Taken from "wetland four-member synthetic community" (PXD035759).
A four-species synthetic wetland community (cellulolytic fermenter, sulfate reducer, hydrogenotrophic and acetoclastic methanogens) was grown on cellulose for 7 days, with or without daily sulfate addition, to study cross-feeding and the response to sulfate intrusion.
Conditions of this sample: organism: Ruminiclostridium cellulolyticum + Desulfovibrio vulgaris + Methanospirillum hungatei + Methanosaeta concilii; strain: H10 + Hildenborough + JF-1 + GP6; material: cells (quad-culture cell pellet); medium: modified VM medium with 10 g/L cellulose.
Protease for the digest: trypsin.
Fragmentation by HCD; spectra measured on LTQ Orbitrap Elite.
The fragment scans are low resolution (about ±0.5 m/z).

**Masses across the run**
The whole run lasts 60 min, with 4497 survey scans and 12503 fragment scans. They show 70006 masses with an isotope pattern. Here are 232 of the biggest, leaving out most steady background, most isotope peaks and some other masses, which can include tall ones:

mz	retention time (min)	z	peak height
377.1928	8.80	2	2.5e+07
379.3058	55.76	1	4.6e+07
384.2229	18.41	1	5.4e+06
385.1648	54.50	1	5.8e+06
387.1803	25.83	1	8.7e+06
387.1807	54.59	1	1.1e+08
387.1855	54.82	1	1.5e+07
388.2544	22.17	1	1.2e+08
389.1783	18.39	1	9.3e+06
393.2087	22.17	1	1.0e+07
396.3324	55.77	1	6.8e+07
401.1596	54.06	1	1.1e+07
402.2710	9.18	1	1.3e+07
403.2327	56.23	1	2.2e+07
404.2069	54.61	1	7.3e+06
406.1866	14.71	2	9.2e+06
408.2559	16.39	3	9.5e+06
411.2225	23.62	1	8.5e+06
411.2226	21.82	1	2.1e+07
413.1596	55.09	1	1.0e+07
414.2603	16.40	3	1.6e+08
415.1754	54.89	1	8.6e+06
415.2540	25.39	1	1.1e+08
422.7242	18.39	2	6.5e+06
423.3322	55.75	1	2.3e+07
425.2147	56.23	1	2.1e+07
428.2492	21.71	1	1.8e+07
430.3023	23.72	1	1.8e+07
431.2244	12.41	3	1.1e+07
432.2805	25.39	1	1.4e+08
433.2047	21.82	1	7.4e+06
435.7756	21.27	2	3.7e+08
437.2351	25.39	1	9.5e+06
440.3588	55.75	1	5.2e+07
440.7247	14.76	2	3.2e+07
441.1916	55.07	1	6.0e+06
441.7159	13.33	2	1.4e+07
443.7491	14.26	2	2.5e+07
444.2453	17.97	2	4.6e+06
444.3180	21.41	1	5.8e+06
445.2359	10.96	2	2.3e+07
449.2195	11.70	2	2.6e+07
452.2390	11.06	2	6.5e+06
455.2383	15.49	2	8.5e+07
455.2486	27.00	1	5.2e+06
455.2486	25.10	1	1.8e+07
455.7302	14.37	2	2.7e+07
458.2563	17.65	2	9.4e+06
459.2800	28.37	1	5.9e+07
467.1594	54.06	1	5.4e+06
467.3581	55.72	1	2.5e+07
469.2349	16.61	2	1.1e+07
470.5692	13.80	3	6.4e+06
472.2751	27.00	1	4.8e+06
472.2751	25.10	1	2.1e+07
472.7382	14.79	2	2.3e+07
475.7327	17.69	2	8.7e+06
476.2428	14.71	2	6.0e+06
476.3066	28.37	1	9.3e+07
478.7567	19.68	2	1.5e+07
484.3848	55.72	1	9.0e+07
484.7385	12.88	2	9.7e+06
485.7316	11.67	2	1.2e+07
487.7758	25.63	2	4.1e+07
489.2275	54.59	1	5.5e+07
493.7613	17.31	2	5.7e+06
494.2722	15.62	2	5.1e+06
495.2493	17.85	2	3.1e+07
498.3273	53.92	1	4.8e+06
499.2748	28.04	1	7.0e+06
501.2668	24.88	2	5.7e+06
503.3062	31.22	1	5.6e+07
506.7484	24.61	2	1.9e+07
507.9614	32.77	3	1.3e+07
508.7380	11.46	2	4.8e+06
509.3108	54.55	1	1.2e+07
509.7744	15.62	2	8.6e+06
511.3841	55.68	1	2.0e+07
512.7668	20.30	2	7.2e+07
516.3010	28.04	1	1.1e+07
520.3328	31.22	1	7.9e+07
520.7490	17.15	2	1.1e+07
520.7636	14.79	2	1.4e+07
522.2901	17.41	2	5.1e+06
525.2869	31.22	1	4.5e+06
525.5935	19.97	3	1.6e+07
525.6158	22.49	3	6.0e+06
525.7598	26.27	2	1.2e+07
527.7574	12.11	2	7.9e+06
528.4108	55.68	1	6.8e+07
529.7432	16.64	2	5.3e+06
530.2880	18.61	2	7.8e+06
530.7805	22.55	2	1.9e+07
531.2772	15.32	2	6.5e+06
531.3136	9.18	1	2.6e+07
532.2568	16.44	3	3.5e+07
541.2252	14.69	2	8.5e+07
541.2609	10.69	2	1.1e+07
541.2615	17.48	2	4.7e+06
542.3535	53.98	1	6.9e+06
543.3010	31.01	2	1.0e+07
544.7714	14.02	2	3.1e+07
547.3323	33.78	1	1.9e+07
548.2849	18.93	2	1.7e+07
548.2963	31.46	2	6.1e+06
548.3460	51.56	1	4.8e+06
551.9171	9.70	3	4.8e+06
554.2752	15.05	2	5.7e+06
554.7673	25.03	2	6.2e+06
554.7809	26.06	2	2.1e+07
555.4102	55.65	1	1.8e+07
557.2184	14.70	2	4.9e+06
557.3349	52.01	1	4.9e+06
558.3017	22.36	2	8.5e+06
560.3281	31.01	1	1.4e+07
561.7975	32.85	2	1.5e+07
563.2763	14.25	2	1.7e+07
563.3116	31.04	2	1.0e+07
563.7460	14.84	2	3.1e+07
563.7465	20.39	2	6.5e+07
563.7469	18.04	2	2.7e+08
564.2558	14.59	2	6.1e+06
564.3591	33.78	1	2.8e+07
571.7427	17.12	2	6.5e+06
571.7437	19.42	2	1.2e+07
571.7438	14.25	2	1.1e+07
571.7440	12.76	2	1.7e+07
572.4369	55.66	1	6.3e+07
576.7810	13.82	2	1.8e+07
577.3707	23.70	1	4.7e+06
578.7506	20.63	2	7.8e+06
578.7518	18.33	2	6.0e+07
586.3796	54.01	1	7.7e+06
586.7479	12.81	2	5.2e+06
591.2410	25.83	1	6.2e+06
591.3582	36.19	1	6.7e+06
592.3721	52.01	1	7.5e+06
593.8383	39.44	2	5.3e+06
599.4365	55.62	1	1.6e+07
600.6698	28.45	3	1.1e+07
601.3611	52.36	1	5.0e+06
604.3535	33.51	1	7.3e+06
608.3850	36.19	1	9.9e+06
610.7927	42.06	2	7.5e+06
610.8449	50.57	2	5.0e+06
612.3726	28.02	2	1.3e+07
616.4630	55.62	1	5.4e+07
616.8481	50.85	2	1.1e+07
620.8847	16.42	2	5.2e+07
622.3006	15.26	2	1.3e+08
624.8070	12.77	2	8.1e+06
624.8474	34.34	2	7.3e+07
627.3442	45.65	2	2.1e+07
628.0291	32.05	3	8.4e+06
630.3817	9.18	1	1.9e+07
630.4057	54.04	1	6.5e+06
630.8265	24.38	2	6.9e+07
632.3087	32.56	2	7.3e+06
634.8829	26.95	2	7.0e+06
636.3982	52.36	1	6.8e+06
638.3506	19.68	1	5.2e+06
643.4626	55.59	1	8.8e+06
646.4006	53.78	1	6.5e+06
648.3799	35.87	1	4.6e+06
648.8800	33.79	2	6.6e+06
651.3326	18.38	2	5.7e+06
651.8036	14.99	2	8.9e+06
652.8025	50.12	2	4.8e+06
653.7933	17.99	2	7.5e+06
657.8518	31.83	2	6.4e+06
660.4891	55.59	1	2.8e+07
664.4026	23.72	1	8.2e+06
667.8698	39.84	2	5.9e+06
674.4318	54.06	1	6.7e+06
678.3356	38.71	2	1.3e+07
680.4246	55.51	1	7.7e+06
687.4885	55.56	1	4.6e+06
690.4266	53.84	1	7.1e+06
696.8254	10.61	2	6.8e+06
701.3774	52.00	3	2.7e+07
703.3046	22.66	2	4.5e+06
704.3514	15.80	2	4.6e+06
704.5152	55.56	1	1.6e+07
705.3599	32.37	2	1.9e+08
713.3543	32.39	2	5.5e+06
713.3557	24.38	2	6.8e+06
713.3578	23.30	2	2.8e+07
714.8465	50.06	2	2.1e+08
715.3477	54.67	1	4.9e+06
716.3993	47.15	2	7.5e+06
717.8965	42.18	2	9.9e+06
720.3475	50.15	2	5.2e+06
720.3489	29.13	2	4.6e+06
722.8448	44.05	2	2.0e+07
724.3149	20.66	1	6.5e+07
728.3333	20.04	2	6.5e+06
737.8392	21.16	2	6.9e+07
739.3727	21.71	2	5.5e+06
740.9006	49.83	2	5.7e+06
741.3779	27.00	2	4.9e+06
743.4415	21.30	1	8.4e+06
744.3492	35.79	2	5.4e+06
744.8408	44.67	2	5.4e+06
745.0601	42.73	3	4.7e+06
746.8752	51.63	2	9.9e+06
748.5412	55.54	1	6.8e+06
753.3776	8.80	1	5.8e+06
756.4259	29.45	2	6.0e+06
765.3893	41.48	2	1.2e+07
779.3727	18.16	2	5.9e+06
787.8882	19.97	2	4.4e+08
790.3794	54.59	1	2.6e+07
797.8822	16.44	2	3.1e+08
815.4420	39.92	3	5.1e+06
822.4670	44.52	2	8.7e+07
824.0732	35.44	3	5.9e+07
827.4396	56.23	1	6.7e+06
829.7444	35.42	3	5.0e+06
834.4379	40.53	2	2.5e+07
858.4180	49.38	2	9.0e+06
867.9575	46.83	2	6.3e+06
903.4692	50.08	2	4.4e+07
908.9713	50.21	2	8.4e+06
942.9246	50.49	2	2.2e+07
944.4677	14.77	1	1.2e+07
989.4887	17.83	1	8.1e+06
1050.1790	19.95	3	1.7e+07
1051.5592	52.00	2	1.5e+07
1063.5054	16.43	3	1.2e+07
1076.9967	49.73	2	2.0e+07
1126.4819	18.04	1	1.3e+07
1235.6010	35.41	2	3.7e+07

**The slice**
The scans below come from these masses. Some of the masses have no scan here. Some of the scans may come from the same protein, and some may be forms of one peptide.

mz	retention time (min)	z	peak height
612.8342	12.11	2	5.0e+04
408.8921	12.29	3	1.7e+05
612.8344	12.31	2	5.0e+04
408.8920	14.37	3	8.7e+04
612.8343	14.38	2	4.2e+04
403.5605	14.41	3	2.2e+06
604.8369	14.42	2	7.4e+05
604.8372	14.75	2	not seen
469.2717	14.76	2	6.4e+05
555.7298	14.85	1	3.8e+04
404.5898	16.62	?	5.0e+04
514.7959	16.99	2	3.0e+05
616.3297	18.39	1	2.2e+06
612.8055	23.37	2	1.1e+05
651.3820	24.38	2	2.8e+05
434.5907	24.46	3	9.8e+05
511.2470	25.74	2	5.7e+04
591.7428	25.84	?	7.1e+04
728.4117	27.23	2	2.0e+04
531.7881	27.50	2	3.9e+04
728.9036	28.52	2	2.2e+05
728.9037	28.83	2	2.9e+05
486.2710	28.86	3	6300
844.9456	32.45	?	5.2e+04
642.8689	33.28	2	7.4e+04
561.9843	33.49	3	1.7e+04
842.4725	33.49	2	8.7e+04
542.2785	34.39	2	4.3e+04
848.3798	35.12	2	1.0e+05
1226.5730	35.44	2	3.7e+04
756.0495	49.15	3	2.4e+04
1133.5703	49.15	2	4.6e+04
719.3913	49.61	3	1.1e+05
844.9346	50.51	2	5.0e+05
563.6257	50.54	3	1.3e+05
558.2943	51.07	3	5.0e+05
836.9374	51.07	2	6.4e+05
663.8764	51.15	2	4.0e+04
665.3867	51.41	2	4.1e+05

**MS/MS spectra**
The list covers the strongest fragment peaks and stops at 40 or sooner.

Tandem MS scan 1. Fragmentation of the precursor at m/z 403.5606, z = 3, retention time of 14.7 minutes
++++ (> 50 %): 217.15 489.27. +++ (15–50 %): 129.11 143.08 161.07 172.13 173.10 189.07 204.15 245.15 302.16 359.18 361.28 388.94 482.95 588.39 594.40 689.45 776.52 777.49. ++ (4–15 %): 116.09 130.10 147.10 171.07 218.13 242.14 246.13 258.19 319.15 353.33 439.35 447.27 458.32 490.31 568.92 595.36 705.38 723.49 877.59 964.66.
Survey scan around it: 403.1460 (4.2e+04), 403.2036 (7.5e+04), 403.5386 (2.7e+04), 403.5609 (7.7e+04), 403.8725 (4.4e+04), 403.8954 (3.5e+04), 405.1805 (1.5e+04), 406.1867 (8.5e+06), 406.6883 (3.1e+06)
Proposed sequence: MISTSTVSVRK
Reliability: 0.99
Annotated peaks: y1-H2O+ at 129.11, y1+ at 147.10, a2+ at 217.15, b2+ at 245.15, b6-H2O++ at 302.16, y7++ at 388.94, y8++ at 439.35, y9++ at 482.95, y4+ at 489.27, y4+ isotope at 490.31, y5+ at 588.39, y6+ at 689.45, y7+ at 776.52, y7+ isotope at 777.49, y8+ at 877.59, y9+ at 964.66

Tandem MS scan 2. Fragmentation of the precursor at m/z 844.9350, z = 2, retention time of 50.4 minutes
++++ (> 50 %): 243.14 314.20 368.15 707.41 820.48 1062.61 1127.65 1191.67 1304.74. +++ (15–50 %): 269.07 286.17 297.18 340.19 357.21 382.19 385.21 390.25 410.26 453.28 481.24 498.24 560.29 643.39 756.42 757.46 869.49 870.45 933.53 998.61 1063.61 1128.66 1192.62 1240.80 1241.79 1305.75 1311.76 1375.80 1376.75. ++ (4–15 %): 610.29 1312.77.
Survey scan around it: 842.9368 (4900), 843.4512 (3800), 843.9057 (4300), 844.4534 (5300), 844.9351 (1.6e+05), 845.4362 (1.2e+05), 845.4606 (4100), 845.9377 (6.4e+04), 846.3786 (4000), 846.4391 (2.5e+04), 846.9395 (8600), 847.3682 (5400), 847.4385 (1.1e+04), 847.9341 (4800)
Proposed sequence: AGNAALEEIIM(ox)GINTR
Reliability: 0.99
Annotated peaks: b3+ at 243.14, a4+ at 286.17, b4-NH3+ at 297.18, b4+ at 314.20, a5+ at 357.21, b5-NH3+ at 368.15, b5+ at 385.21, y3+ at 390.25, b6-NH3+ at 481.24, b6+ at 498.24, y5+ at 560.29, b7-NH3+ at 610.29, y6+ at 707.41, b8+ at 756.42, b8+ isotope at 757.46, y7+ at 820.48, b9+ at 869.49, b9+ isotope at 870.45, y8+ at 933.53, y9+ at 1062.61, y9+ isotope at 1063.61, y10+ at 1191.67, y10+ isotope at 1192.62, y11+ at 1304.74, y11+ isotope at 1305.75, y12+ at 1375.80, y12+ isotope at 1376.75

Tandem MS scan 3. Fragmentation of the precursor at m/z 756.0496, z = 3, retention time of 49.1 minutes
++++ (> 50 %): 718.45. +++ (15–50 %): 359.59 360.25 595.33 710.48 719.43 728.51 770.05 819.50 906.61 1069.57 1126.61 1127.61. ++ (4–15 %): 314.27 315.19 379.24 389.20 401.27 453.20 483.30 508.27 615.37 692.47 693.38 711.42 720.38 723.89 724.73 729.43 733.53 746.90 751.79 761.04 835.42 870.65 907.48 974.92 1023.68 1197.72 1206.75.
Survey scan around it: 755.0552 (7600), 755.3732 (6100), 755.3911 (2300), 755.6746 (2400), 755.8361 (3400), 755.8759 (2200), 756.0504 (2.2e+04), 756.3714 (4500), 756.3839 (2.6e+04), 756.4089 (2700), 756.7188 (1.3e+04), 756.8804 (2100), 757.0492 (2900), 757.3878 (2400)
Proposed sequence: AGATTVNIPDTVGYSTPLEFGR
Reliability: 0.90
Annotated peaks: y3+ at 379.24, b6-H2O+ at 483.30, y4+ at 508.27, b7+ at 615.37, b8-H2O+ at 710.48, y6+ at 718.45, y6+ isotope at 719.43, b8+ at 728.51, b8+ isotope at 729.43, y14-H2O++ at 761.04, y14++ at 770.05, y7+ at 819.50, y8+ at 906.61, y8+ isotope at 907.48, y9+ at 1069.57, y10+ at 1126.61, y10+ isotope at 1127.61, b13+ at 1197.72

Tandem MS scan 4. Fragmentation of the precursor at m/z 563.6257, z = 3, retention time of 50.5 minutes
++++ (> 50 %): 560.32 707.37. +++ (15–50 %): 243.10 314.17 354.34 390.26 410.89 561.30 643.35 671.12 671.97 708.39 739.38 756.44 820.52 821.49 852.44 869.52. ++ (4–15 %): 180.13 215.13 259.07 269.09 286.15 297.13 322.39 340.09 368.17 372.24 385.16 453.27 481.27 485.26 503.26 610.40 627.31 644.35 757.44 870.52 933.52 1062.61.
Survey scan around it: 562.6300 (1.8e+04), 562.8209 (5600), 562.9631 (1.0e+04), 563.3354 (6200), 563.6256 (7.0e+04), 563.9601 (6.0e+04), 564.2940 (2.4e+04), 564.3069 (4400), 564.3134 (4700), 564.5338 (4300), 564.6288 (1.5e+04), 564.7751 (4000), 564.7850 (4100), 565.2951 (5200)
Same neutral mass as scan 2, in a different charge state and at about the same time. Shared peaks include that scan's b8+, b9+, y3+, y5+, y6+, y7+, y8+ and y9+.
Proposed sequence: AGNAALEEIIM(ox)GINTR
Reliability: 0.99
Annotated peaks: a3+ at 215.13, b3+ at 243.10, y2-NH3+ at 259.07, a4+ at 286.15, b4-NH3+ at 297.13, b4+ at 314.17, y6++ at 354.34, b5-NH3+ at 368.17, y3-H2O+ at 372.24, b5+ at 385.16, y3+ at 390.26, y7++ at 410.89, b6-NH3+ at 481.27, y4-H2O+ at 485.26, y4+ at 503.26, y5+ at 560.32, y5+ isotope at 561.30, b7-NH3+ at 610.40, b7+ at 627.31, y6+ at 707.37, y6+ isotope at 708.39, b8-NH3+ at 739.38, b8+ at 756.44, b8+ isotope at 757.44, y7+ at 820.52, y7+ isotope at 821.49, b9-NH3+ at 852.44, b9+ at 869.52, b9+ isotope at 870.52, y8+ at 933.52, y9+ at 1062.61

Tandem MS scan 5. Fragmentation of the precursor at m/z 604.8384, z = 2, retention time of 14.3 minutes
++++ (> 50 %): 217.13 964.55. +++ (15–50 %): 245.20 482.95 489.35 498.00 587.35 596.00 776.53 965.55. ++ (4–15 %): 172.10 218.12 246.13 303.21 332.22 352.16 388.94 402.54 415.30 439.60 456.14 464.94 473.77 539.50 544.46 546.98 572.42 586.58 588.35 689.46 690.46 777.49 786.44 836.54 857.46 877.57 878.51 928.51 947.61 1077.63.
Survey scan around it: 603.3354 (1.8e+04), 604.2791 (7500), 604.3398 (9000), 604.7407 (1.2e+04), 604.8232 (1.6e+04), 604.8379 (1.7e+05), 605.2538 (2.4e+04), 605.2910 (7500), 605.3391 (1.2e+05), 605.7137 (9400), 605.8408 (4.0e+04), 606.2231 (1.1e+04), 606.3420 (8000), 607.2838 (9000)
Same neutral mass as scan 1, at another charge and at about the same time. Shared peaks include scan 1's b2+, y4+, y6+, y7+, y7++, y8+, y9+ and y9++.
Proposed sequence: MISTSTVSVRK
Reliability: 0.99
Annotated peaks: a2+ at 217.13, b2+ at 245.20, y2+ at 303.21, b3+ at 332.22, y7++ at 388.94, b4-H2O+ at 415.30, y9-H2O++ at 473.77, y9++ at 482.95, y4+ at 489.35, y10++ at 539.50, prec-H2O++ at 596.00, y6+ at 689.46, y6+ isotope at 690.46, y7+ at 776.53, y7+ isotope at 777.49, y8+ at 877.57, y8+ isotope at 878.51, y9-NH3+ at 947.61, y9+ at 964.55, y9+ isotope at 965.55, y10+ at 1077.63

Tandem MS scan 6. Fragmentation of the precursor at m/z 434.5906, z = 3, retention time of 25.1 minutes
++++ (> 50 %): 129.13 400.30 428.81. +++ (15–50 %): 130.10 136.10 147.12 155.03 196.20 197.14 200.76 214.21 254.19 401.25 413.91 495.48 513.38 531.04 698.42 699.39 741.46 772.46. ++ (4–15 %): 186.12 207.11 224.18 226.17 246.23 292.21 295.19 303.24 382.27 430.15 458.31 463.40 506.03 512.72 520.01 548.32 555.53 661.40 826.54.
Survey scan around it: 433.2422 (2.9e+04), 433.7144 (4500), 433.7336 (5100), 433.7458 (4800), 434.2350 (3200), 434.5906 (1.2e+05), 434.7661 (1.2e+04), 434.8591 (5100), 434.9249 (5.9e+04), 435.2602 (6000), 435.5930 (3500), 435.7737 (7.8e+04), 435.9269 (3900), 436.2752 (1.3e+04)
Proposed sequence: QLAYKGQIPGVK
Reliability: 0.99
Annotated peaks: y1-H2O+ at 129.13, Y immonium at 136.10, y1+ at 147.12, y4++ at 200.76, a2+ at 214.21, b2-H2O+ at 224.18, y2+ at 246.23, b3-H2O+ at 295.19, y3+ at 303.24, y4-H2O+ at 382.27, y4+ at 400.30, y4+ isotope at 401.25, y8++ at 413.91, prec-H2O+++ at 428.81, b4-H2O+ at 458.31, y9++ at 495.48, y5+ at 513.38, b10-H2O++ at 520.01, y10++ at 531.04, b6+ at 661.40, y7+ at 698.42, y7+ isotope at 699.39, b7-NH3+ at 772.46, y8+ at 826.54

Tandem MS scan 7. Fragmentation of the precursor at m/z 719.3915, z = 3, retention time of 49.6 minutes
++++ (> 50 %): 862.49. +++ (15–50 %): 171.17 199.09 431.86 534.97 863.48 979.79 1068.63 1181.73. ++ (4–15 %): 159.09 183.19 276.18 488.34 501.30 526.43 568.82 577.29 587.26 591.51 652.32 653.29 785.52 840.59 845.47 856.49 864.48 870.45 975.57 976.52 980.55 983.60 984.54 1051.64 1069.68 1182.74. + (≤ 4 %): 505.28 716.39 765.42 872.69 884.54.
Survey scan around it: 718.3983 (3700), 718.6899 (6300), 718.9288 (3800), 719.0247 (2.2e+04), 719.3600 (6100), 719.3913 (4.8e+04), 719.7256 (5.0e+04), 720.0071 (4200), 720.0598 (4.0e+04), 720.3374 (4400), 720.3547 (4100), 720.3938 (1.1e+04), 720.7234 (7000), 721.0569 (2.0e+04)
Proposed sequence: VVVDGKEIGGNIIPIFNDEK
Reliability: 0.99
Annotated peaks: a2+ at 171.17, b2+ at 199.09, y2+ at 276.18, y7++ at 431.86, y4+ at 505.28, b11++ at 534.97, b12++ at 591.51, y5+ at 652.32, y5+ isotope at 653.29, y6+ at 765.42, b8+ at 840.59, y7-NH3+ at 845.47, y7+ at 862.49, y7+ isotope at 863.48, y16++ at 872.69, y8+ at 975.57, y8+ isotope at 976.52, y18++ at 979.79, b11-NH3+ at 1051.64, b11+ at 1068.63, b11+ isotope at 1069.68, b12+ at 1181.73, b12+ isotope at 1182.74

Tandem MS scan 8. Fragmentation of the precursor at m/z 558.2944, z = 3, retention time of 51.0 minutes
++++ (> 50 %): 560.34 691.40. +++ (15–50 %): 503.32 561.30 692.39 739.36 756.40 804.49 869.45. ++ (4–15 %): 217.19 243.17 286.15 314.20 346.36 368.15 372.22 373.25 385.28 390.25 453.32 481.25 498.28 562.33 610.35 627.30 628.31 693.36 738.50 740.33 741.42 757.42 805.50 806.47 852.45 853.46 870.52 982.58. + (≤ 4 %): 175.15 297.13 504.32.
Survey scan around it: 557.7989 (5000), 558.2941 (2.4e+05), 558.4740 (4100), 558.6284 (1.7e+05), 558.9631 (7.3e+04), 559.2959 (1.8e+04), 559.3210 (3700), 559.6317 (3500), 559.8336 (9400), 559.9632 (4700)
Against scan 4, this peptide measures about 15.99 Da lighter. Recurring here: scan 4's b4+, b5+, b7+, b8+, b9+, y3+, y4+ and y5+. Shifted by that mass, divided by the ion's charge: scan 4's y6+ to 691.40, y6++ to 346.36, y7+ to 804.49.
Proposed sequence: AGNAALEEIIMGINTR
Reliability: 0.99
Annotated peaks: y1+ at 175.15, b3+ at 243.17, a4+ at 286.15, b4-NH3+ at 297.13, b4+ at 314.20, y6++ at 346.36, b5-NH3+ at 368.15, y3-H2O+ at 372.22, b5+ at 385.28, y3+ at 390.25, b6-NH3+ at 481.25, b6+ at 498.28, y4+ at 503.32, y4+ isotope at 504.32, y5+ at 560.34, y5+ isotope at 561.30, b7-NH3+ at 610.35, b7+ at 627.30, y6+ at 691.40, y6+ isotope at 692.39, b8-NH3+ at 739.36, b8-NH3+ isotope at 740.33, b8+ at 756.40, b8+ isotope at 757.42, y7+ at 804.49, y7+ isotope at 805.50, b9-NH3+ at 852.45, b9-NH3+ isotope at 853.46, b9+ at 869.45, b9+ isotope at 870.52, b10+ at 982.58

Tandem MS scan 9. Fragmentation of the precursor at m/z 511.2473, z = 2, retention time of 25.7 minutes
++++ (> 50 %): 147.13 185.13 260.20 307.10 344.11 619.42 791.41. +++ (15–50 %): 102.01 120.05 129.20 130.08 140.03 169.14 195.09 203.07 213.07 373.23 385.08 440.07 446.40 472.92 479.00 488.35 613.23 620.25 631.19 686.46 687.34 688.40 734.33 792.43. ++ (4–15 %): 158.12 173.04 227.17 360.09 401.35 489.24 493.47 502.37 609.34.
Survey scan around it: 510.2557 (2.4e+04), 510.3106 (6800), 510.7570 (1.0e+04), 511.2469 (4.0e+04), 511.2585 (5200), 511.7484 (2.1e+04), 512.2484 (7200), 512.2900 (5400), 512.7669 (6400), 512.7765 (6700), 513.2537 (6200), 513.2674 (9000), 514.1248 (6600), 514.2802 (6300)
Proposed sequence: ETGDMDILK
Reliability: 0.99
Annotated peaks: a1+ at 102.01, y1-H2O+ at 129.20, y1-NH3+ at 130.08, y1+ at 147.13, a2+ at 203.07, b2-H2O+ at 213.07, y2+ at 260.20, y3+ at 373.23, y4+ at 488.35, y4+ isotope at 489.24, prec-H2O++ at 502.37, y5+ at 619.42, y5+ isotope at 620.25, b6-H2O+ at 631.19, y6+ at 734.33, y7+ at 791.41, y7+ isotope at 792.43

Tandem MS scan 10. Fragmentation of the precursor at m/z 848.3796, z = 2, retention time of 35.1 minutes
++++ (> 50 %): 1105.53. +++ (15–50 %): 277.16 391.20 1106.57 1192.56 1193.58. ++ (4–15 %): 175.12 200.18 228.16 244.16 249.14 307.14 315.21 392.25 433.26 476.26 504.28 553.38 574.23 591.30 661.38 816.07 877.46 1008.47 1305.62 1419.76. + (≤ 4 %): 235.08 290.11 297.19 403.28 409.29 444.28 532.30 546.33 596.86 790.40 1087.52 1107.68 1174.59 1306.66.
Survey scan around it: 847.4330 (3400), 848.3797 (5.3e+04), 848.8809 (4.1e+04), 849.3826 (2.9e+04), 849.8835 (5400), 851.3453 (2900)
Proposed sequence: FENLSPMSEEEIDR
Reliability: 0.99
Annotated peaks: y1+ at 175.12, a2+ at 249.14, b2+ at 277.16, y2+ at 290.11, b3+ at 391.20, b3+ isotope at 392.25, y3+ at 403.28, a4+ at 476.26, b4+ at 504.28, y4+ at 532.30, y9++ at 553.38, b5-NH3+ at 574.23, b5+ at 591.30, y10++ at 596.86, y5+ at 661.38, y6+ at 790.40, y7+ at 877.46, y8+ at 1008.47, y9-H2O+ at 1087.52, y9+ at 1105.53, y9+ isotope at 1106.57, y10-H2O+ at 1174.59, y10+ at 1192.56, y10+ isotope at 1193.58, y11+ at 1305.62, y11+ isotope at 1306.66, y12+ at 1419.76

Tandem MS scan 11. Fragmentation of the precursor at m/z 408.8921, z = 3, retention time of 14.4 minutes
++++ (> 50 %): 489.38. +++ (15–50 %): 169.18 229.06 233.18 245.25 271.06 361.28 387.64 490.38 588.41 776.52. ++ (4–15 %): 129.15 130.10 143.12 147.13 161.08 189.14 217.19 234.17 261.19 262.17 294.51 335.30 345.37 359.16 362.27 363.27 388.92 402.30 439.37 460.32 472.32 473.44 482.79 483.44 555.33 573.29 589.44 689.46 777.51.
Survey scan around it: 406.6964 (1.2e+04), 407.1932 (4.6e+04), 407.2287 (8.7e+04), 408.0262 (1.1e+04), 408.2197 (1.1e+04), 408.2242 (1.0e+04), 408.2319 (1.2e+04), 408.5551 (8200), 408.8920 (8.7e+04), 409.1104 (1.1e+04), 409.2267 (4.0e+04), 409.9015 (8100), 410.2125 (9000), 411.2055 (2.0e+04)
Compared with scan 5, the neutral mass is about 15.99 Da heavier. The peaks in common include scan 5's y4+, y6+, y7+, y7++ and y9++. Moved by the same mass: that scan's b2+ to 261.19.
Proposed sequence: M(ox)ISTSTVSVRK
Reliability: 0.99
Annotated peaks: y1-H2O+ at 129.15, y1+ at 147.13, a2+ at 233.18, y4++ at 245.25, b2+ at 261.19, y6++ at 345.37, y7++ at 388.92, y3+ at 402.30, y8++ at 439.37, y4-NH3+ at 472.32, y9++ at 482.79, y4+ at 489.38, y4+ isotope at 490.38, y5+ at 588.41, y5+ isotope at 589.44, y6+ at 689.46, y7+ at 776.52, y7+ isotope at 777.51

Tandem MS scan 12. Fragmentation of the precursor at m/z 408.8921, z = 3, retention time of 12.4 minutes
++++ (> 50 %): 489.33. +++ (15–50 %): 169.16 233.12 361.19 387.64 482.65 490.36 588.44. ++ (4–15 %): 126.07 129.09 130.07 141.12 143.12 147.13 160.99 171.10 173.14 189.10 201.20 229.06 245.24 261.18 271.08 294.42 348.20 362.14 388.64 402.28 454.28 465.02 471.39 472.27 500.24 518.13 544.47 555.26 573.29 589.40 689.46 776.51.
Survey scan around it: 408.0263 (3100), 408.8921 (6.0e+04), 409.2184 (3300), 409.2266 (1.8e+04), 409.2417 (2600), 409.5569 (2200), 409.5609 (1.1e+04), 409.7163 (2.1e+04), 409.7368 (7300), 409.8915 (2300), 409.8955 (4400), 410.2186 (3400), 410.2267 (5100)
The same precursor as scan 11, but 2 min earlier. The peaks in common include scan 11's y1+, y3+, y4+, y4++, y5+, y6+, y7+ and y9++.
Proposed sequence: M(ox)ISTSTVSVRK
Reliability: 0.99
Annotated peaks: y1-H2O+ at 129.09, y1+ at 147.13, a2+ at 233.12, y4++ at 245.24, b2+ at 261.18, b3+ at 348.20, y3+ at 402.28, y4-H2O+ at 471.39, y4-NH3+ at 472.27, y9++ at 482.65, y4+ at 489.33, y4+ isotope at 490.36, y5+ at 588.44, y5+ isotope at 589.40, y6+ at 689.46, y7+ at 776.51

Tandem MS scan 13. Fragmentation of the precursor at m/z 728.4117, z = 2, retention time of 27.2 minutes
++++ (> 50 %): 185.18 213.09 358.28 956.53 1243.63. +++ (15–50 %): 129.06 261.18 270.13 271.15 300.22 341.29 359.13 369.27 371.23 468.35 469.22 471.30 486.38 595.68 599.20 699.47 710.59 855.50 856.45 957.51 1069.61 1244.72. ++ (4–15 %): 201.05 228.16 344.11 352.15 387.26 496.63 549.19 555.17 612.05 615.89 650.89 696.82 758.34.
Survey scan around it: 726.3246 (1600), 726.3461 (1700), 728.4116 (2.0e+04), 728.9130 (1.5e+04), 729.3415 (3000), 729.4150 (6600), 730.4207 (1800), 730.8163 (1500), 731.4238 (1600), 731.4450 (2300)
Proposed sequence: LVSSLTGVNVQPNK
Reliability: 0.99
Annotated peaks: y1-H2O+ at 129.06, a2+ at 185.18, b2+ at 213.09, y2+ at 261.18, b3+ at 300.22, y3+ at 358.28, y3+ isotope at 359.13, b4-H2O+ at 369.27, b4+ at 387.26, y4-H2O+ at 468.35, y4-NH3+ at 469.22, y4+ at 486.38, y6+ at 699.47, y8+ at 855.50, y8+ isotope at 856.45, y9+ at 956.53, y9+ isotope at 957.51, y10+ at 1069.61, y12+ at 1243.63, y12+ isotope at 1244.72

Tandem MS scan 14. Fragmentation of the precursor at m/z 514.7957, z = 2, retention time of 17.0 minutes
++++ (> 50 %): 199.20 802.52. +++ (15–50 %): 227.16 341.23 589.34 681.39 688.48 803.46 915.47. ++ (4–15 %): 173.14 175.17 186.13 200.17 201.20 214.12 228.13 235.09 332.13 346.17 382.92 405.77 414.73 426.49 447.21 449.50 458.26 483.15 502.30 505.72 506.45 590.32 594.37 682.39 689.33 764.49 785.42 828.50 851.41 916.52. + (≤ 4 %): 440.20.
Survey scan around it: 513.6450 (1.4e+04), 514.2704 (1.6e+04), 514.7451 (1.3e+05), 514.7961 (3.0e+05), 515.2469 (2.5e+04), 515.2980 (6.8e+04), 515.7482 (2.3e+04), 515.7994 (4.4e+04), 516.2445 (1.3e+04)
Proposed sequence: IINVSNVNR
Reliability: 0.99
Annotated peaks: y1+ at 175.17, a2+ at 199.20, b2+ at 227.16, b3+ at 341.23, b4+ at 440.20, y8++ at 458.26, y4+ at 502.30, y5+ at 589.34, y5+ isotope at 590.32, y6+ at 688.48, y6+ isotope at 689.33, y7-NH3+ at 785.42, y7+ at 802.52, y7+ isotope at 803.46, y8+ at 915.47, y8+ isotope at 916.52

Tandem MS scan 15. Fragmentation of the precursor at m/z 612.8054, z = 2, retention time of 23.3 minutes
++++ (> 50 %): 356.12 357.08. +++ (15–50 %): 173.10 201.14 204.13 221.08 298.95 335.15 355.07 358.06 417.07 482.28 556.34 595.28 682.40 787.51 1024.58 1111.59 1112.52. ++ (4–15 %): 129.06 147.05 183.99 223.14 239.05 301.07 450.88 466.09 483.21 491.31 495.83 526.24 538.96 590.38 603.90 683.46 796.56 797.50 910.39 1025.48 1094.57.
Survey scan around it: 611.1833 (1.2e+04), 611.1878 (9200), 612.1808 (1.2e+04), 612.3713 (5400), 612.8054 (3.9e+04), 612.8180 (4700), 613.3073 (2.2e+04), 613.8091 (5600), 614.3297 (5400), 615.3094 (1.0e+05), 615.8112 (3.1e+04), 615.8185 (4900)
Proposed sequence: ISNNNSIFMGK
Reliability: 0.99
Annotated peaks: y1-H2O+ at 129.06, y1+ at 147.05, a2+ at 173.10, b2+ at 201.14, y2+ at 204.13, y3+ at 335.15, y4+ at 482.28, y4+ isotope at 483.21, b5-NH3+ at 526.24, y10++ at 556.34, y5+ at 595.28, prec-H2O++ at 603.90, y6+ at 682.40, y6+ isotope at 683.46, y7+ at 796.56, y8+ at 910.39, y9+ at 1024.58, y9+ isotope at 1025.48, y10+ at 1111.59, y10+ isotope at 1112.52

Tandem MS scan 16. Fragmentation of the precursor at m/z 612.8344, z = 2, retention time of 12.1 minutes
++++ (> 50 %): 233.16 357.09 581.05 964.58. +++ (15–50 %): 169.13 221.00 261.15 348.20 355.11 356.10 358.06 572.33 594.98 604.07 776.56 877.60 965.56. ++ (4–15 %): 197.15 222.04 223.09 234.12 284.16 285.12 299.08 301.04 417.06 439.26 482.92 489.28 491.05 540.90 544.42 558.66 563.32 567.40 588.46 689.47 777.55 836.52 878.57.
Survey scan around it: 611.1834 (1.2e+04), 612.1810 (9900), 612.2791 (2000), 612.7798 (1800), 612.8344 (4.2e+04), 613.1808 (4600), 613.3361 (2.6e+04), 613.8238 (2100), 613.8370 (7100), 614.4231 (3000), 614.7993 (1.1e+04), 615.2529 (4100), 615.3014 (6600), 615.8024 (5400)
Same neutral mass as scan 11, in a different charge state, but 2 min earlier. The peaks in common include that scan's b2+, y4+, y5+, y6+, y7+, y8++ and y9++.
Proposed sequence: M(ox)ISTSTVSVRK
Reliability: 0.99
Annotated peaks: a2+ at 233.16, b2+ at 261.15, b3+ at 348.20, y8++ at 439.26, y9++ at 482.92, y4+ at 489.28, y5+ at 588.46, prec-H2O++ at 604.07, y6+ at 689.47, y7+ at 776.56, y7+ isotope at 777.55, y8+ at 877.60, y8+ isotope at 878.57, y9+ at 964.58, y9+ isotope at 965.56

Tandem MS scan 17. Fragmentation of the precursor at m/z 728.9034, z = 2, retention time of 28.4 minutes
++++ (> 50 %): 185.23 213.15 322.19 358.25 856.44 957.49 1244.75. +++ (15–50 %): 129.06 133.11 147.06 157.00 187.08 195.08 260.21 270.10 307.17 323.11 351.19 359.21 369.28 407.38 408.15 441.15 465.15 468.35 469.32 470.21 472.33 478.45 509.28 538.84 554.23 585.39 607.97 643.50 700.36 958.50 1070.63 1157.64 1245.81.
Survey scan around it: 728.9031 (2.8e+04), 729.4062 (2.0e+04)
Proposed sequence: LVSSLTGVN(deam)VQPNK
Reliability: 0.95
Annotated peaks: y1-H2O+ at 129.06, y1+ at 147.06, a2+ at 185.23, b2-H2O+ at 195.08, b2+ at 213.15, y3+ at 358.25, b4-H2O+ at 369.28, y4-H2O+ at 468.35, a5+ at 472.33, y5+ at 585.39, y6+ at 700.36, y8+ at 856.44, y9+ at 957.49, y9+ isotope at 958.50, y10+ at 1070.63, y11+ at 1157.64, y12+ at 1244.75, y12+ isotope at 1245.81

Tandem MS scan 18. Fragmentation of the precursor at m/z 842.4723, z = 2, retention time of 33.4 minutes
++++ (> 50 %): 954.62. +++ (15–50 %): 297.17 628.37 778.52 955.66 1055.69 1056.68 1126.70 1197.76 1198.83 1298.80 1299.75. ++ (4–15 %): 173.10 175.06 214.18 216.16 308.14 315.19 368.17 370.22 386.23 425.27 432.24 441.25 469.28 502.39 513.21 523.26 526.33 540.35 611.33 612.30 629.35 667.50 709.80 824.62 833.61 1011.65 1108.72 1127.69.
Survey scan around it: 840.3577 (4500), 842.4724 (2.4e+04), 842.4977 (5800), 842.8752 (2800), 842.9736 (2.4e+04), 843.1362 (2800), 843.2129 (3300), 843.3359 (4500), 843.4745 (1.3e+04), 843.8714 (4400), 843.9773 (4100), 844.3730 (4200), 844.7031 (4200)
Proposed sequence: VNTATAATPANAVITLR
Reliability: 0.99
Annotated peaks: y1+ at 175.06, b2+ at 214.18, b3-H2O+ at 297.17, b3+ at 315.19, b4-H2O+ at 368.17, b4+ at 386.23, b5-H2O+ at 469.28, y4+ at 502.39, b6-H2O+ at 540.35, b7-H2O+ at 611.33, b7-NH3+ at 612.30, b7+ at 629.35, prec-H2O++ at 833.61, y9+ at 954.62, y9+ isotope at 955.66, y10+ at 1055.69, y10+ isotope at 1056.68, y11-H2O+ at 1108.72, y11+ at 1126.70, y11+ isotope at 1127.69, y12+ at 1197.76, y12+ isotope at 1198.83, y13+ at 1298.80, y13+ isotope at 1299.75

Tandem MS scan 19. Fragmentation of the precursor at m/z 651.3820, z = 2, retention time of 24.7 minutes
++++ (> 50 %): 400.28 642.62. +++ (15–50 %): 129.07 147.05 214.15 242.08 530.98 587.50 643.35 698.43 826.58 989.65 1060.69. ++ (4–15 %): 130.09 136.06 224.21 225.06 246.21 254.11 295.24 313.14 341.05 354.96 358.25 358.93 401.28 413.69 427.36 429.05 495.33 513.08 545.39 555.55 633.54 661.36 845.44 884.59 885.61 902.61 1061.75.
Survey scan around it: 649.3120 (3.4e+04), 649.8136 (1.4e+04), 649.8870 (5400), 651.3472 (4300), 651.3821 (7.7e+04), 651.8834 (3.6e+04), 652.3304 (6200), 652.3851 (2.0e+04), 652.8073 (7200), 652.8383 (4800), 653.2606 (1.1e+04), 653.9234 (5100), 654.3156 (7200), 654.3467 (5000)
Same neutral mass as scan 6, at another charge and at about the same time. Recurring here: scan 6's b6+, y1+, y2+, y4+, y7+, y8+, y8++ and y10++.
Proposed sequence: QLAYKGQIPGVK
Reliability: 0.99
Annotated peaks: y1-H2O+ at 129.07, Y immonium at 136.06, y1+ at 147.05, a2+ at 214.15, b2-H2O+ at 224.21, b2+ at 242.08, y2+ at 246.21, b3-H2O+ at 295.24, b3+ at 313.14, y4+ at 400.28, y4+ isotope at 401.28, y8++ at 413.69, y5-H2O+ or y9++ at 495.33, y10++ at 530.98, y11++ or b5-NH3+ at 587.50, prec-H2O++ at 642.62, b6+ at 661.36, y7+ at 698.43, y8+ at 826.58, b8-H2O+ at 884.59, b8+ at 902.61, y9+ at 989.65, y10+ at 1060.69, y10+ isotope at 1061.75

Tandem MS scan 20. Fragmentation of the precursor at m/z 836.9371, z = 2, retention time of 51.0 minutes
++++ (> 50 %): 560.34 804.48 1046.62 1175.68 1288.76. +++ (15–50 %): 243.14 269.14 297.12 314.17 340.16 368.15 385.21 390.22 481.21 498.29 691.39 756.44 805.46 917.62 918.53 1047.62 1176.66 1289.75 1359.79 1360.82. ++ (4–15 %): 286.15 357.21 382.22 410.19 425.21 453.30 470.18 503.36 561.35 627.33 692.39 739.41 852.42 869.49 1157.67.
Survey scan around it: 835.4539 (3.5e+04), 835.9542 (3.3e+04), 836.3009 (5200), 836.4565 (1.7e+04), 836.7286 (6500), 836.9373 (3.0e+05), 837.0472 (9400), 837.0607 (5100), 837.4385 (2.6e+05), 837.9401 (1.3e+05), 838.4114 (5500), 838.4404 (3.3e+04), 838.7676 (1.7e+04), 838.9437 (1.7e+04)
The same neutral mass as scan 8, at another charge and at about the same time. The peaks in common include scan 8's b7+, b8+, b9+, y3+, y4+, y5+, y6+ and y7+.
Proposed sequence: AGNAALEEIIMGINTR
Reliability: 0.99
Annotated peaks: b3+ at 243.14, a4+ at 286.15, b4-NH3+ at 297.12, b4+ at 314.17, a5+ at 357.21, b5-NH3+ at 368.15, b5+ at 385.21, y3+ at 390.22, a6+ at 470.18, b6-NH3+ at 481.21, b6+ at 498.29, y4+ at 503.36, y5+ at 560.34, y5+ isotope at 561.35, b7+ at 627.33, y6+ at 691.39, y6+ isotope at 692.39, b8-NH3+ at 739.41, b8+ at 756.44, y7+ at 804.48, y7+ isotope at 805.46, b9-NH3+ at 852.42, b9+ at 869.49, y8+ at 917.62, y8+ isotope at 918.53, y9+ at 1046.62, y9+ isotope at 1047.62, y10-H2O+ at 1157.67, y10+ at 1175.68, y10+ isotope at 1176.66, y11+ at 1288.76, y11+ isotope at 1289.75, y12+ at 1359.79, y12+ isotope at 1360.82

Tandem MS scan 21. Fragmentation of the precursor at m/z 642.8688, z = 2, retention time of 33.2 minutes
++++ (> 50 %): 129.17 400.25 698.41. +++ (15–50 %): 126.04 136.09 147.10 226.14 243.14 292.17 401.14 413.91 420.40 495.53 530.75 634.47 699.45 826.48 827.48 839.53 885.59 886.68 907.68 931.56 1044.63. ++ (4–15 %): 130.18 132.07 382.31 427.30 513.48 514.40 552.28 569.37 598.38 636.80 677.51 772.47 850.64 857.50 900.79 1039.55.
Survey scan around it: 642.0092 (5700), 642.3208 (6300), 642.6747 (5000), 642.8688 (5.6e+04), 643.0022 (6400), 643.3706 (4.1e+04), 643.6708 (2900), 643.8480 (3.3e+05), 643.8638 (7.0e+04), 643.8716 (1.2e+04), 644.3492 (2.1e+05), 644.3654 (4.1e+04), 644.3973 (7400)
Compared with scan 19, this peptide measures about 17.03 Da lighter. Shared peaks include that scan's y1+, y4+, y7+, y8+, y8++ and y10++. Moved by the same mass: scan 19's b8+ to 885.59.
Proposed sequence: (pyro)-QLAYKGQIPGVK
Reliability: 0.99
Annotated peaks: y1-H2O+ at 129.17, Y immonium at 136.09, y1+ at 147.10, y4-H2O+ at 382.31, y4+ at 400.25, y4+ isotope at 401.14, y8++ at 413.91, y9++ at 495.53, y10++ at 530.75, b5-H2O+ at 569.37, y7+ at 698.41, y7+ isotope at 699.45, b7+ at 772.47, y8+ at 826.48, y8+ isotope at 827.48, a8+ at 857.50, b8+ at 885.59, b8+ isotope at 886.68, b10+ at 1039.55

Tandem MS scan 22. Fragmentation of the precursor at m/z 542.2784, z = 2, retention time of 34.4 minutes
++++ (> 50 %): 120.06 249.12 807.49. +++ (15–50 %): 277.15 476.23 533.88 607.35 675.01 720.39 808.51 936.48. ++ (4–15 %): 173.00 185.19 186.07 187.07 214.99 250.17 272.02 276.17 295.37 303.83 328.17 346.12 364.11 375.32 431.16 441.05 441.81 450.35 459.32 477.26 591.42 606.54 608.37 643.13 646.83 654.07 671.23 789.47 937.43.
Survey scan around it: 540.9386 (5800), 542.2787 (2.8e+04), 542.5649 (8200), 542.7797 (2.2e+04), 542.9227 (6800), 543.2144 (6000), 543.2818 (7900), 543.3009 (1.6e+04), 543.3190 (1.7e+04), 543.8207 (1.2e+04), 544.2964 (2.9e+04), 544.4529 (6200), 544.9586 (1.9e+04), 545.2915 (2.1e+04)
Proposed sequence: FESIMTLSR
Reliability: 0.99
Annotated peaks: a2+ at 249.12, b2+ at 277.15, b3-H2O+ at 346.12, b3+ at 364.11, y3+ at 375.32, y4+ at 476.23, b4+ at 477.26, y5+ at 607.35, y6+ at 720.39, y7-H2O+ at 789.47, y7+ at 807.49, y7+ isotope at 808.51, y8+ at 936.48, y8+ isotope at 937.43

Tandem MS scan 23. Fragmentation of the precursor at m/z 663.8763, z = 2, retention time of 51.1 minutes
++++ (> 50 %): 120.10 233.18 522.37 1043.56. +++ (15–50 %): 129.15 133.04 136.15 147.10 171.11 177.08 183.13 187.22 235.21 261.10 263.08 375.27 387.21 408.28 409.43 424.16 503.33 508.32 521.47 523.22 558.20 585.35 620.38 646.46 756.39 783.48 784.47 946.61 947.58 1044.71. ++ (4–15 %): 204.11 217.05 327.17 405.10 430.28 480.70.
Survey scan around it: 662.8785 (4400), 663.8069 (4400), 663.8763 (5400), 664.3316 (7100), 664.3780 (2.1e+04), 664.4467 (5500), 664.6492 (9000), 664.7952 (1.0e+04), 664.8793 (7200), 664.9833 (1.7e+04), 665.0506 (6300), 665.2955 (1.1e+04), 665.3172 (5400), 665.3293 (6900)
Proposed sequence: LGIPYYVLNFK
Reliability: 0.99
Annotated peaks: F immonium at 120.10, y1-H2O+ at 129.15, Y immonium at 136.15, y1+ at 147.10, b2+ at 171.11, y3+ at 408.28, y4-H2O+ at 503.33, y4+ at 521.47, y8++ at 522.37, y5+ at 620.38, y6+ at 783.48, y6+ isotope at 784.47, y7+ at 946.61, y7+ isotope at 947.58, y8+ at 1043.56, y8+ isotope at 1044.71

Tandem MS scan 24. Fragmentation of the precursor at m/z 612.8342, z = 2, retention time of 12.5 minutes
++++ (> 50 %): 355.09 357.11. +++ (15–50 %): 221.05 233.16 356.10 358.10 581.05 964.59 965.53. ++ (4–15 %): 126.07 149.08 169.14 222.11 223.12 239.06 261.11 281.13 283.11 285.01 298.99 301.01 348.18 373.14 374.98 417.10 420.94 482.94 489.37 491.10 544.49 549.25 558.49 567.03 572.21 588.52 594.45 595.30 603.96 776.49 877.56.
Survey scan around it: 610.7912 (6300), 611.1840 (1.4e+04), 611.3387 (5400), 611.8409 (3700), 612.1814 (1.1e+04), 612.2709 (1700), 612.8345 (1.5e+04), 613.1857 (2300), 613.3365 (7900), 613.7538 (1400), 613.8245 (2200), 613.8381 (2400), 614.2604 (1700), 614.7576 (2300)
Same precursor as scan 16 and at about the same time. Recurring here: that scan's b2+, b3+, y4+, y5+, y7+, y8+, y9+ and y9++.
Proposed sequence: M(ox)ISTSTVSVRK
Reliability: 0.99
Annotated peaks: a2+ at 233.16, b2+ at 261.11, b3+ at 348.18, y9++ at 482.94, y4+ at 489.37, y5+ at 588.52, prec-H2O++ at 603.96, y7+ at 776.49, y8+ at 877.56, y9+ at 964.59, y9+ isotope at 965.53

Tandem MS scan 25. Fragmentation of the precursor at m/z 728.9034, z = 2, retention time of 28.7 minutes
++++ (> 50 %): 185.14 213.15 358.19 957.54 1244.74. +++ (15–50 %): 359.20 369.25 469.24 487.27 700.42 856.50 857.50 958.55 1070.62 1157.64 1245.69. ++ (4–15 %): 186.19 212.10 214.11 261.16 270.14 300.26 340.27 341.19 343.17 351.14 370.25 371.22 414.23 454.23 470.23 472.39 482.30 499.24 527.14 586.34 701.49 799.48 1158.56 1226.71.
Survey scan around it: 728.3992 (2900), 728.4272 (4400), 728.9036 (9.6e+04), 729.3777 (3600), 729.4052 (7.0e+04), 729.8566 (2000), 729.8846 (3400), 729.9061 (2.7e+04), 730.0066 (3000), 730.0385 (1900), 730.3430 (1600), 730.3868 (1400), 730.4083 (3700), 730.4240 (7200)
The same precursor as scan 17 and at about the same time. A modification may sit on another residue here, which would move the fragments between the two sites. Recurring here: scan 17's b2+, y3+, y6+, y8+, y9+, y10+, y11+ and y12+.
Proposed sequence: LVSSLTGVNVQ(deam)PNK
Reliability: 0.95
Annotated peaks: a2+ at 185.14, b2+ at 213.15, y2+ at 261.16, b3+ at 300.26, y3-H2O+ at 340.27, y3-NH3+ at 341.19, y3+ at 358.19, y3+ isotope at 359.20, b4-H2O+ at 369.25, y4-H2O+ at 469.24, a5+ at 472.39, b5-H2O+ at 482.30, y4+ at 487.27, y5+ at 586.34, y6+ at 700.42, y6+ isotope at 701.49, y7+ at 799.48, y8+ at 856.50, y8+ isotope at 857.50, y9+ at 957.54, y9+ isotope at 958.55, y10+ at 1070.62, y11+ at 1157.64, y11+ isotope at 1158.56, y12-H2O+ at 1226.71, y12+ at 1244.74, y12+ isotope at 1245.69

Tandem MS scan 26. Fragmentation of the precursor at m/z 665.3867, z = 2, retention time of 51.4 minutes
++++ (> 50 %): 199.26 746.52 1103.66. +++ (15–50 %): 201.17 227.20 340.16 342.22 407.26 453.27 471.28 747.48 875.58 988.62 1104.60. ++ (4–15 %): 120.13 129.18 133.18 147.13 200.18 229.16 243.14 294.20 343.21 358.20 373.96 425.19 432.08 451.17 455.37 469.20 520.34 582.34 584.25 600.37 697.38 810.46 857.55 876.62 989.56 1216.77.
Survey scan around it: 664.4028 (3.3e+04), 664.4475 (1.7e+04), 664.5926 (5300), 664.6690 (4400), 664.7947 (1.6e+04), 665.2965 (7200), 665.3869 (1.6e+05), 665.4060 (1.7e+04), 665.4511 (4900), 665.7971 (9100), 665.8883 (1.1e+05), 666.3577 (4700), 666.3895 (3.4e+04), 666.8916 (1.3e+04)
Proposed sequence: LLDIEPEILFK
Reliability: 0.99
Annotated peaks: F immonium at 120.13, y1-H2O+ at 129.18, y1+ at 147.13, a2+ at 199.26, b2+ at 227.20, y2+ at 294.20, b3+ at 342.22, y6++ at 373.96, y3+ at 407.26, b4+ at 455.37, y4+ at 520.34, b5+ at 584.25, y6+ at 746.52, y6+ isotope at 747.48, b7+ at 810.46, y7-H2O+ at 857.55, y7+ at 875.58, y7+ isotope at 876.62, y8+ at 988.62, y8+ isotope at 989.56, y9+ at 1103.66, y9+ isotope at 1104.60, y10+ at 1216.77

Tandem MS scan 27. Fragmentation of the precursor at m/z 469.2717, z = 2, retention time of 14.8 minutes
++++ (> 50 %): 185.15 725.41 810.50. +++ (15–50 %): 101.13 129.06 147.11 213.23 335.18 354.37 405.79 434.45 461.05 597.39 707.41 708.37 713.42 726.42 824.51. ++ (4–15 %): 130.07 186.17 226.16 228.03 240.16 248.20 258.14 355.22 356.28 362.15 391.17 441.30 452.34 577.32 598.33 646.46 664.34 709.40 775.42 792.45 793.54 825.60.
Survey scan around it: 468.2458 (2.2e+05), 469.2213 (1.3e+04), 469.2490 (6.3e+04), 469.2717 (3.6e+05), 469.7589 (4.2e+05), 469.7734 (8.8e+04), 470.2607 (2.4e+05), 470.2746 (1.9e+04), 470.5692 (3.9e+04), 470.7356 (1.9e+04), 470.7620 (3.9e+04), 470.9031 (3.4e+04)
Proposed sequence: LVQYVSTK
Reliability: 0.99
Annotated peaks: y1-H2O+ at 129.06, y1+ at 147.11, a2+ at 185.15, b2+ at 213.23, y2+ at 248.20, y3+ at 335.18, y4+ at 434.45, y5+ at 597.39, y5+ isotope at 598.33, y6-H2O+ at 707.41, y6-NH3+ at 708.37, y6-NH3+ isotope at 709.40, y6+ at 725.41, y6+ isotope at 726.42, y7+ at 824.51, y7+ isotope at 825.60

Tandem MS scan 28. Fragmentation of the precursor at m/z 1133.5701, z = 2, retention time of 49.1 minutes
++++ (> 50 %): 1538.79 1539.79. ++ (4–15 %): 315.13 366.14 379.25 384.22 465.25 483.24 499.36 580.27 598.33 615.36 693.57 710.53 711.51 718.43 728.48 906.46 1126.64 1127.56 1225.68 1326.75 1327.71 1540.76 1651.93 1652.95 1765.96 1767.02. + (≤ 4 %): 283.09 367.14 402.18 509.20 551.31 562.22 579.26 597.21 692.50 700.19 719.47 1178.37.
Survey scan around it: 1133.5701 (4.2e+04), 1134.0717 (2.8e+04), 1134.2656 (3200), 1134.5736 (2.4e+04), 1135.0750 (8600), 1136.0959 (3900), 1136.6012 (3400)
Same neutral mass as scan 3, at another charge and at about the same time. Shared peaks include that scan's b7+, b8+, y3+, y6+, y8+ and y10+.
Proposed sequence: AGATTVNIPDTVGYSTPLEFGR
Reliability: 0.90
Annotated peaks: b4-H2O+ at 283.09, y3+ at 379.25, b5-H2O+ at 384.22, b5+ at 402.18, b6-H2O+ at 483.24, b7-H2O+ at 597.21, b7-NH3+ at 598.33, b7+ at 615.36, b8-H2O+ at 710.53, y6+ at 718.43, y6+ isotope at 719.47, b8+ at 728.48, y8+ at 906.46, y10+ at 1126.64, y10+ isotope at 1127.56, y11+ at 1225.68, y12+ at 1326.75, y12+ isotope at 1327.71, y14+ at 1538.79, y14+ isotope at 1539.79, y15+ at 1651.93, y15+ isotope at 1652.95, y16+ at 1765.96, y16+ isotope at 1767.02

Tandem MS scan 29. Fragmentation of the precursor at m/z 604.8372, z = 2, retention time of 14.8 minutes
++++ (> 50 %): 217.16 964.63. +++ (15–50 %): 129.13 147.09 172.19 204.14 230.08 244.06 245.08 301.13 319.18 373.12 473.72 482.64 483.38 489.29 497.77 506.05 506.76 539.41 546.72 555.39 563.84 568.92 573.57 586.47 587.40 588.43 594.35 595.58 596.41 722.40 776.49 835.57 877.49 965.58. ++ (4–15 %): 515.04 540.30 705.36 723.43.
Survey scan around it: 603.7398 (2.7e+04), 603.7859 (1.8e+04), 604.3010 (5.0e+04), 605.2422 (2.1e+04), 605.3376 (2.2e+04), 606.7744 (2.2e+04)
Same neutral mass as scan 1, in a different charge state and at about the same time. Recurring here: that scan's b2+, y1+, y4+, y7+, y8+, y9+ and y9++.
Proposed sequence: MISTSTVSVRK
Reliability: 0.99
Annotated peaks: y1-H2O+ at 129.13, y1+ at 147.09, a2+ at 217.16, b2+ at 245.08, y9++ at 482.64, y4+ at 489.29, y10++ at 539.41, prec-H2O++ at 595.58, y7+ at 776.49, y8+ at 877.49, y9+ at 964.63, y9+ isotope at 965.58

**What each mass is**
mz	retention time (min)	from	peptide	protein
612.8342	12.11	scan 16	M(ox)ISTSTVSVRK	leuA
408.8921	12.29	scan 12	M(ox)ISTSTVSVRK	leuA
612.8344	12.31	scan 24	M(ox)ISTSTVSVRK	leuA
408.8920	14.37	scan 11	M(ox)ISTSTVSVRK	leuA
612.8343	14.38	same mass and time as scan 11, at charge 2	M(ox)ISTSTVSVRK	leuA
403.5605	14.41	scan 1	MISTSTVSVRK	leuA
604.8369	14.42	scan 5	MISTSTVSVRK	leuA
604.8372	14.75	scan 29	MISTSTVSVRK	leuA
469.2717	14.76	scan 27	LVQYVSTK	Fibronectin, type III (B8I583)
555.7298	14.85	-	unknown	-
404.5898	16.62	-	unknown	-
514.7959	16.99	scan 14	IINVSNVNR	Fibronectin, type III (B8I583)
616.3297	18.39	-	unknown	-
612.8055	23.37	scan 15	ISNNNSIFMGK	leuA
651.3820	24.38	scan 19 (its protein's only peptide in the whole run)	QLAYKGQIPGVK	rpsZ (rests on one peptide)
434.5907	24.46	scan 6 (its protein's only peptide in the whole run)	QLAYKGQIPGVK	rpsZ (rests on one peptide)
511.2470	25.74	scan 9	ETGDMDILK	Glycosyltransferase 36 (B8I421)
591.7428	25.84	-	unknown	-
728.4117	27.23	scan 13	LVSSLTGVNVQPNK	leuA
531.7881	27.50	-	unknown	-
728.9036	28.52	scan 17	LVSSLTGVN(deam)VQPNK	leuA
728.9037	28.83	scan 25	LVSSLTGVNVQ(deam)PNK	leuA
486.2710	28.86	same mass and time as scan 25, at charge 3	LVSSLTGVNVQ(deam)PNK	leuA
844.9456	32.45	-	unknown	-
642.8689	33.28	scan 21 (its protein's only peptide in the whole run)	(pyro)-QLAYKGQIPGVK	rpsZ (rests on one peptide)
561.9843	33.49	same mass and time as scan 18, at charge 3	VNTATAATPANAVITLR	Fibronectin, type III (B8I583)
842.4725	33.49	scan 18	VNTATAATPANAVITLR	Fibronectin, type III (B8I583)
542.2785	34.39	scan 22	FESIMTLSR	leuA
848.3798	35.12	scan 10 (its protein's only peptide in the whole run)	FENLSPMSEEEIDR	Glycoside hydrolase family 3 domain protein (B8HZZ6) (rests on one peptide)
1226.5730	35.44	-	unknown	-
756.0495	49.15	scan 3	AGATTVNIPDTVGYSTPLEFGR	leuA
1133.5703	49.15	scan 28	AGATTVNIPDTVGYSTPLEFGR	leuA
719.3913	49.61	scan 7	VVVDGKEIGGNIIPIFNDEK	Glycosyltransferase 36 (B8I421)
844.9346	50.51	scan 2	AGNAALEEIIM(ox)GINTR	leuA
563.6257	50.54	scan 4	AGNAALEEIIM(ox)GINTR	leuA
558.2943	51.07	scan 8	AGNAALEEIIMGINTR	leuA
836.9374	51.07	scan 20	AGNAALEEIIMGINTR	leuA
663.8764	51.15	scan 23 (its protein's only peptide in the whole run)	LGIPYYVLNFK	mnmA (rests on one peptide)
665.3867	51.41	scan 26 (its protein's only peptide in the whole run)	LLDIEPEILFK	cas9 (rests on one peptide)

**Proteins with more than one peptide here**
- Scans 1, 2, 3, 4, 5, 8, 11, 12, 13, 15, 16, 17, 20, 22, 24, 25, 28 and 29: 6 peptides of 2-isopropylmalate synthase (leuA, B8I1T7). These scans cover residues 55-63, 161-182, 236-251, 272-285, 402-412 and 466-476 of its 508 residues.
- Scans 7 and 9: 2 peptides of Glycosyltransferase 36 (Ccel_2109, B8I421). These scans cover residues 430-438 and 783-802 of its 811 residues.
- Scans 14, 18 and 27: 3 peptides of Fibronectin, type III (Ccel_0276, B8I583). These scans cover residues 514-521, 626-642 and 1536-1544 of its 1630 residues.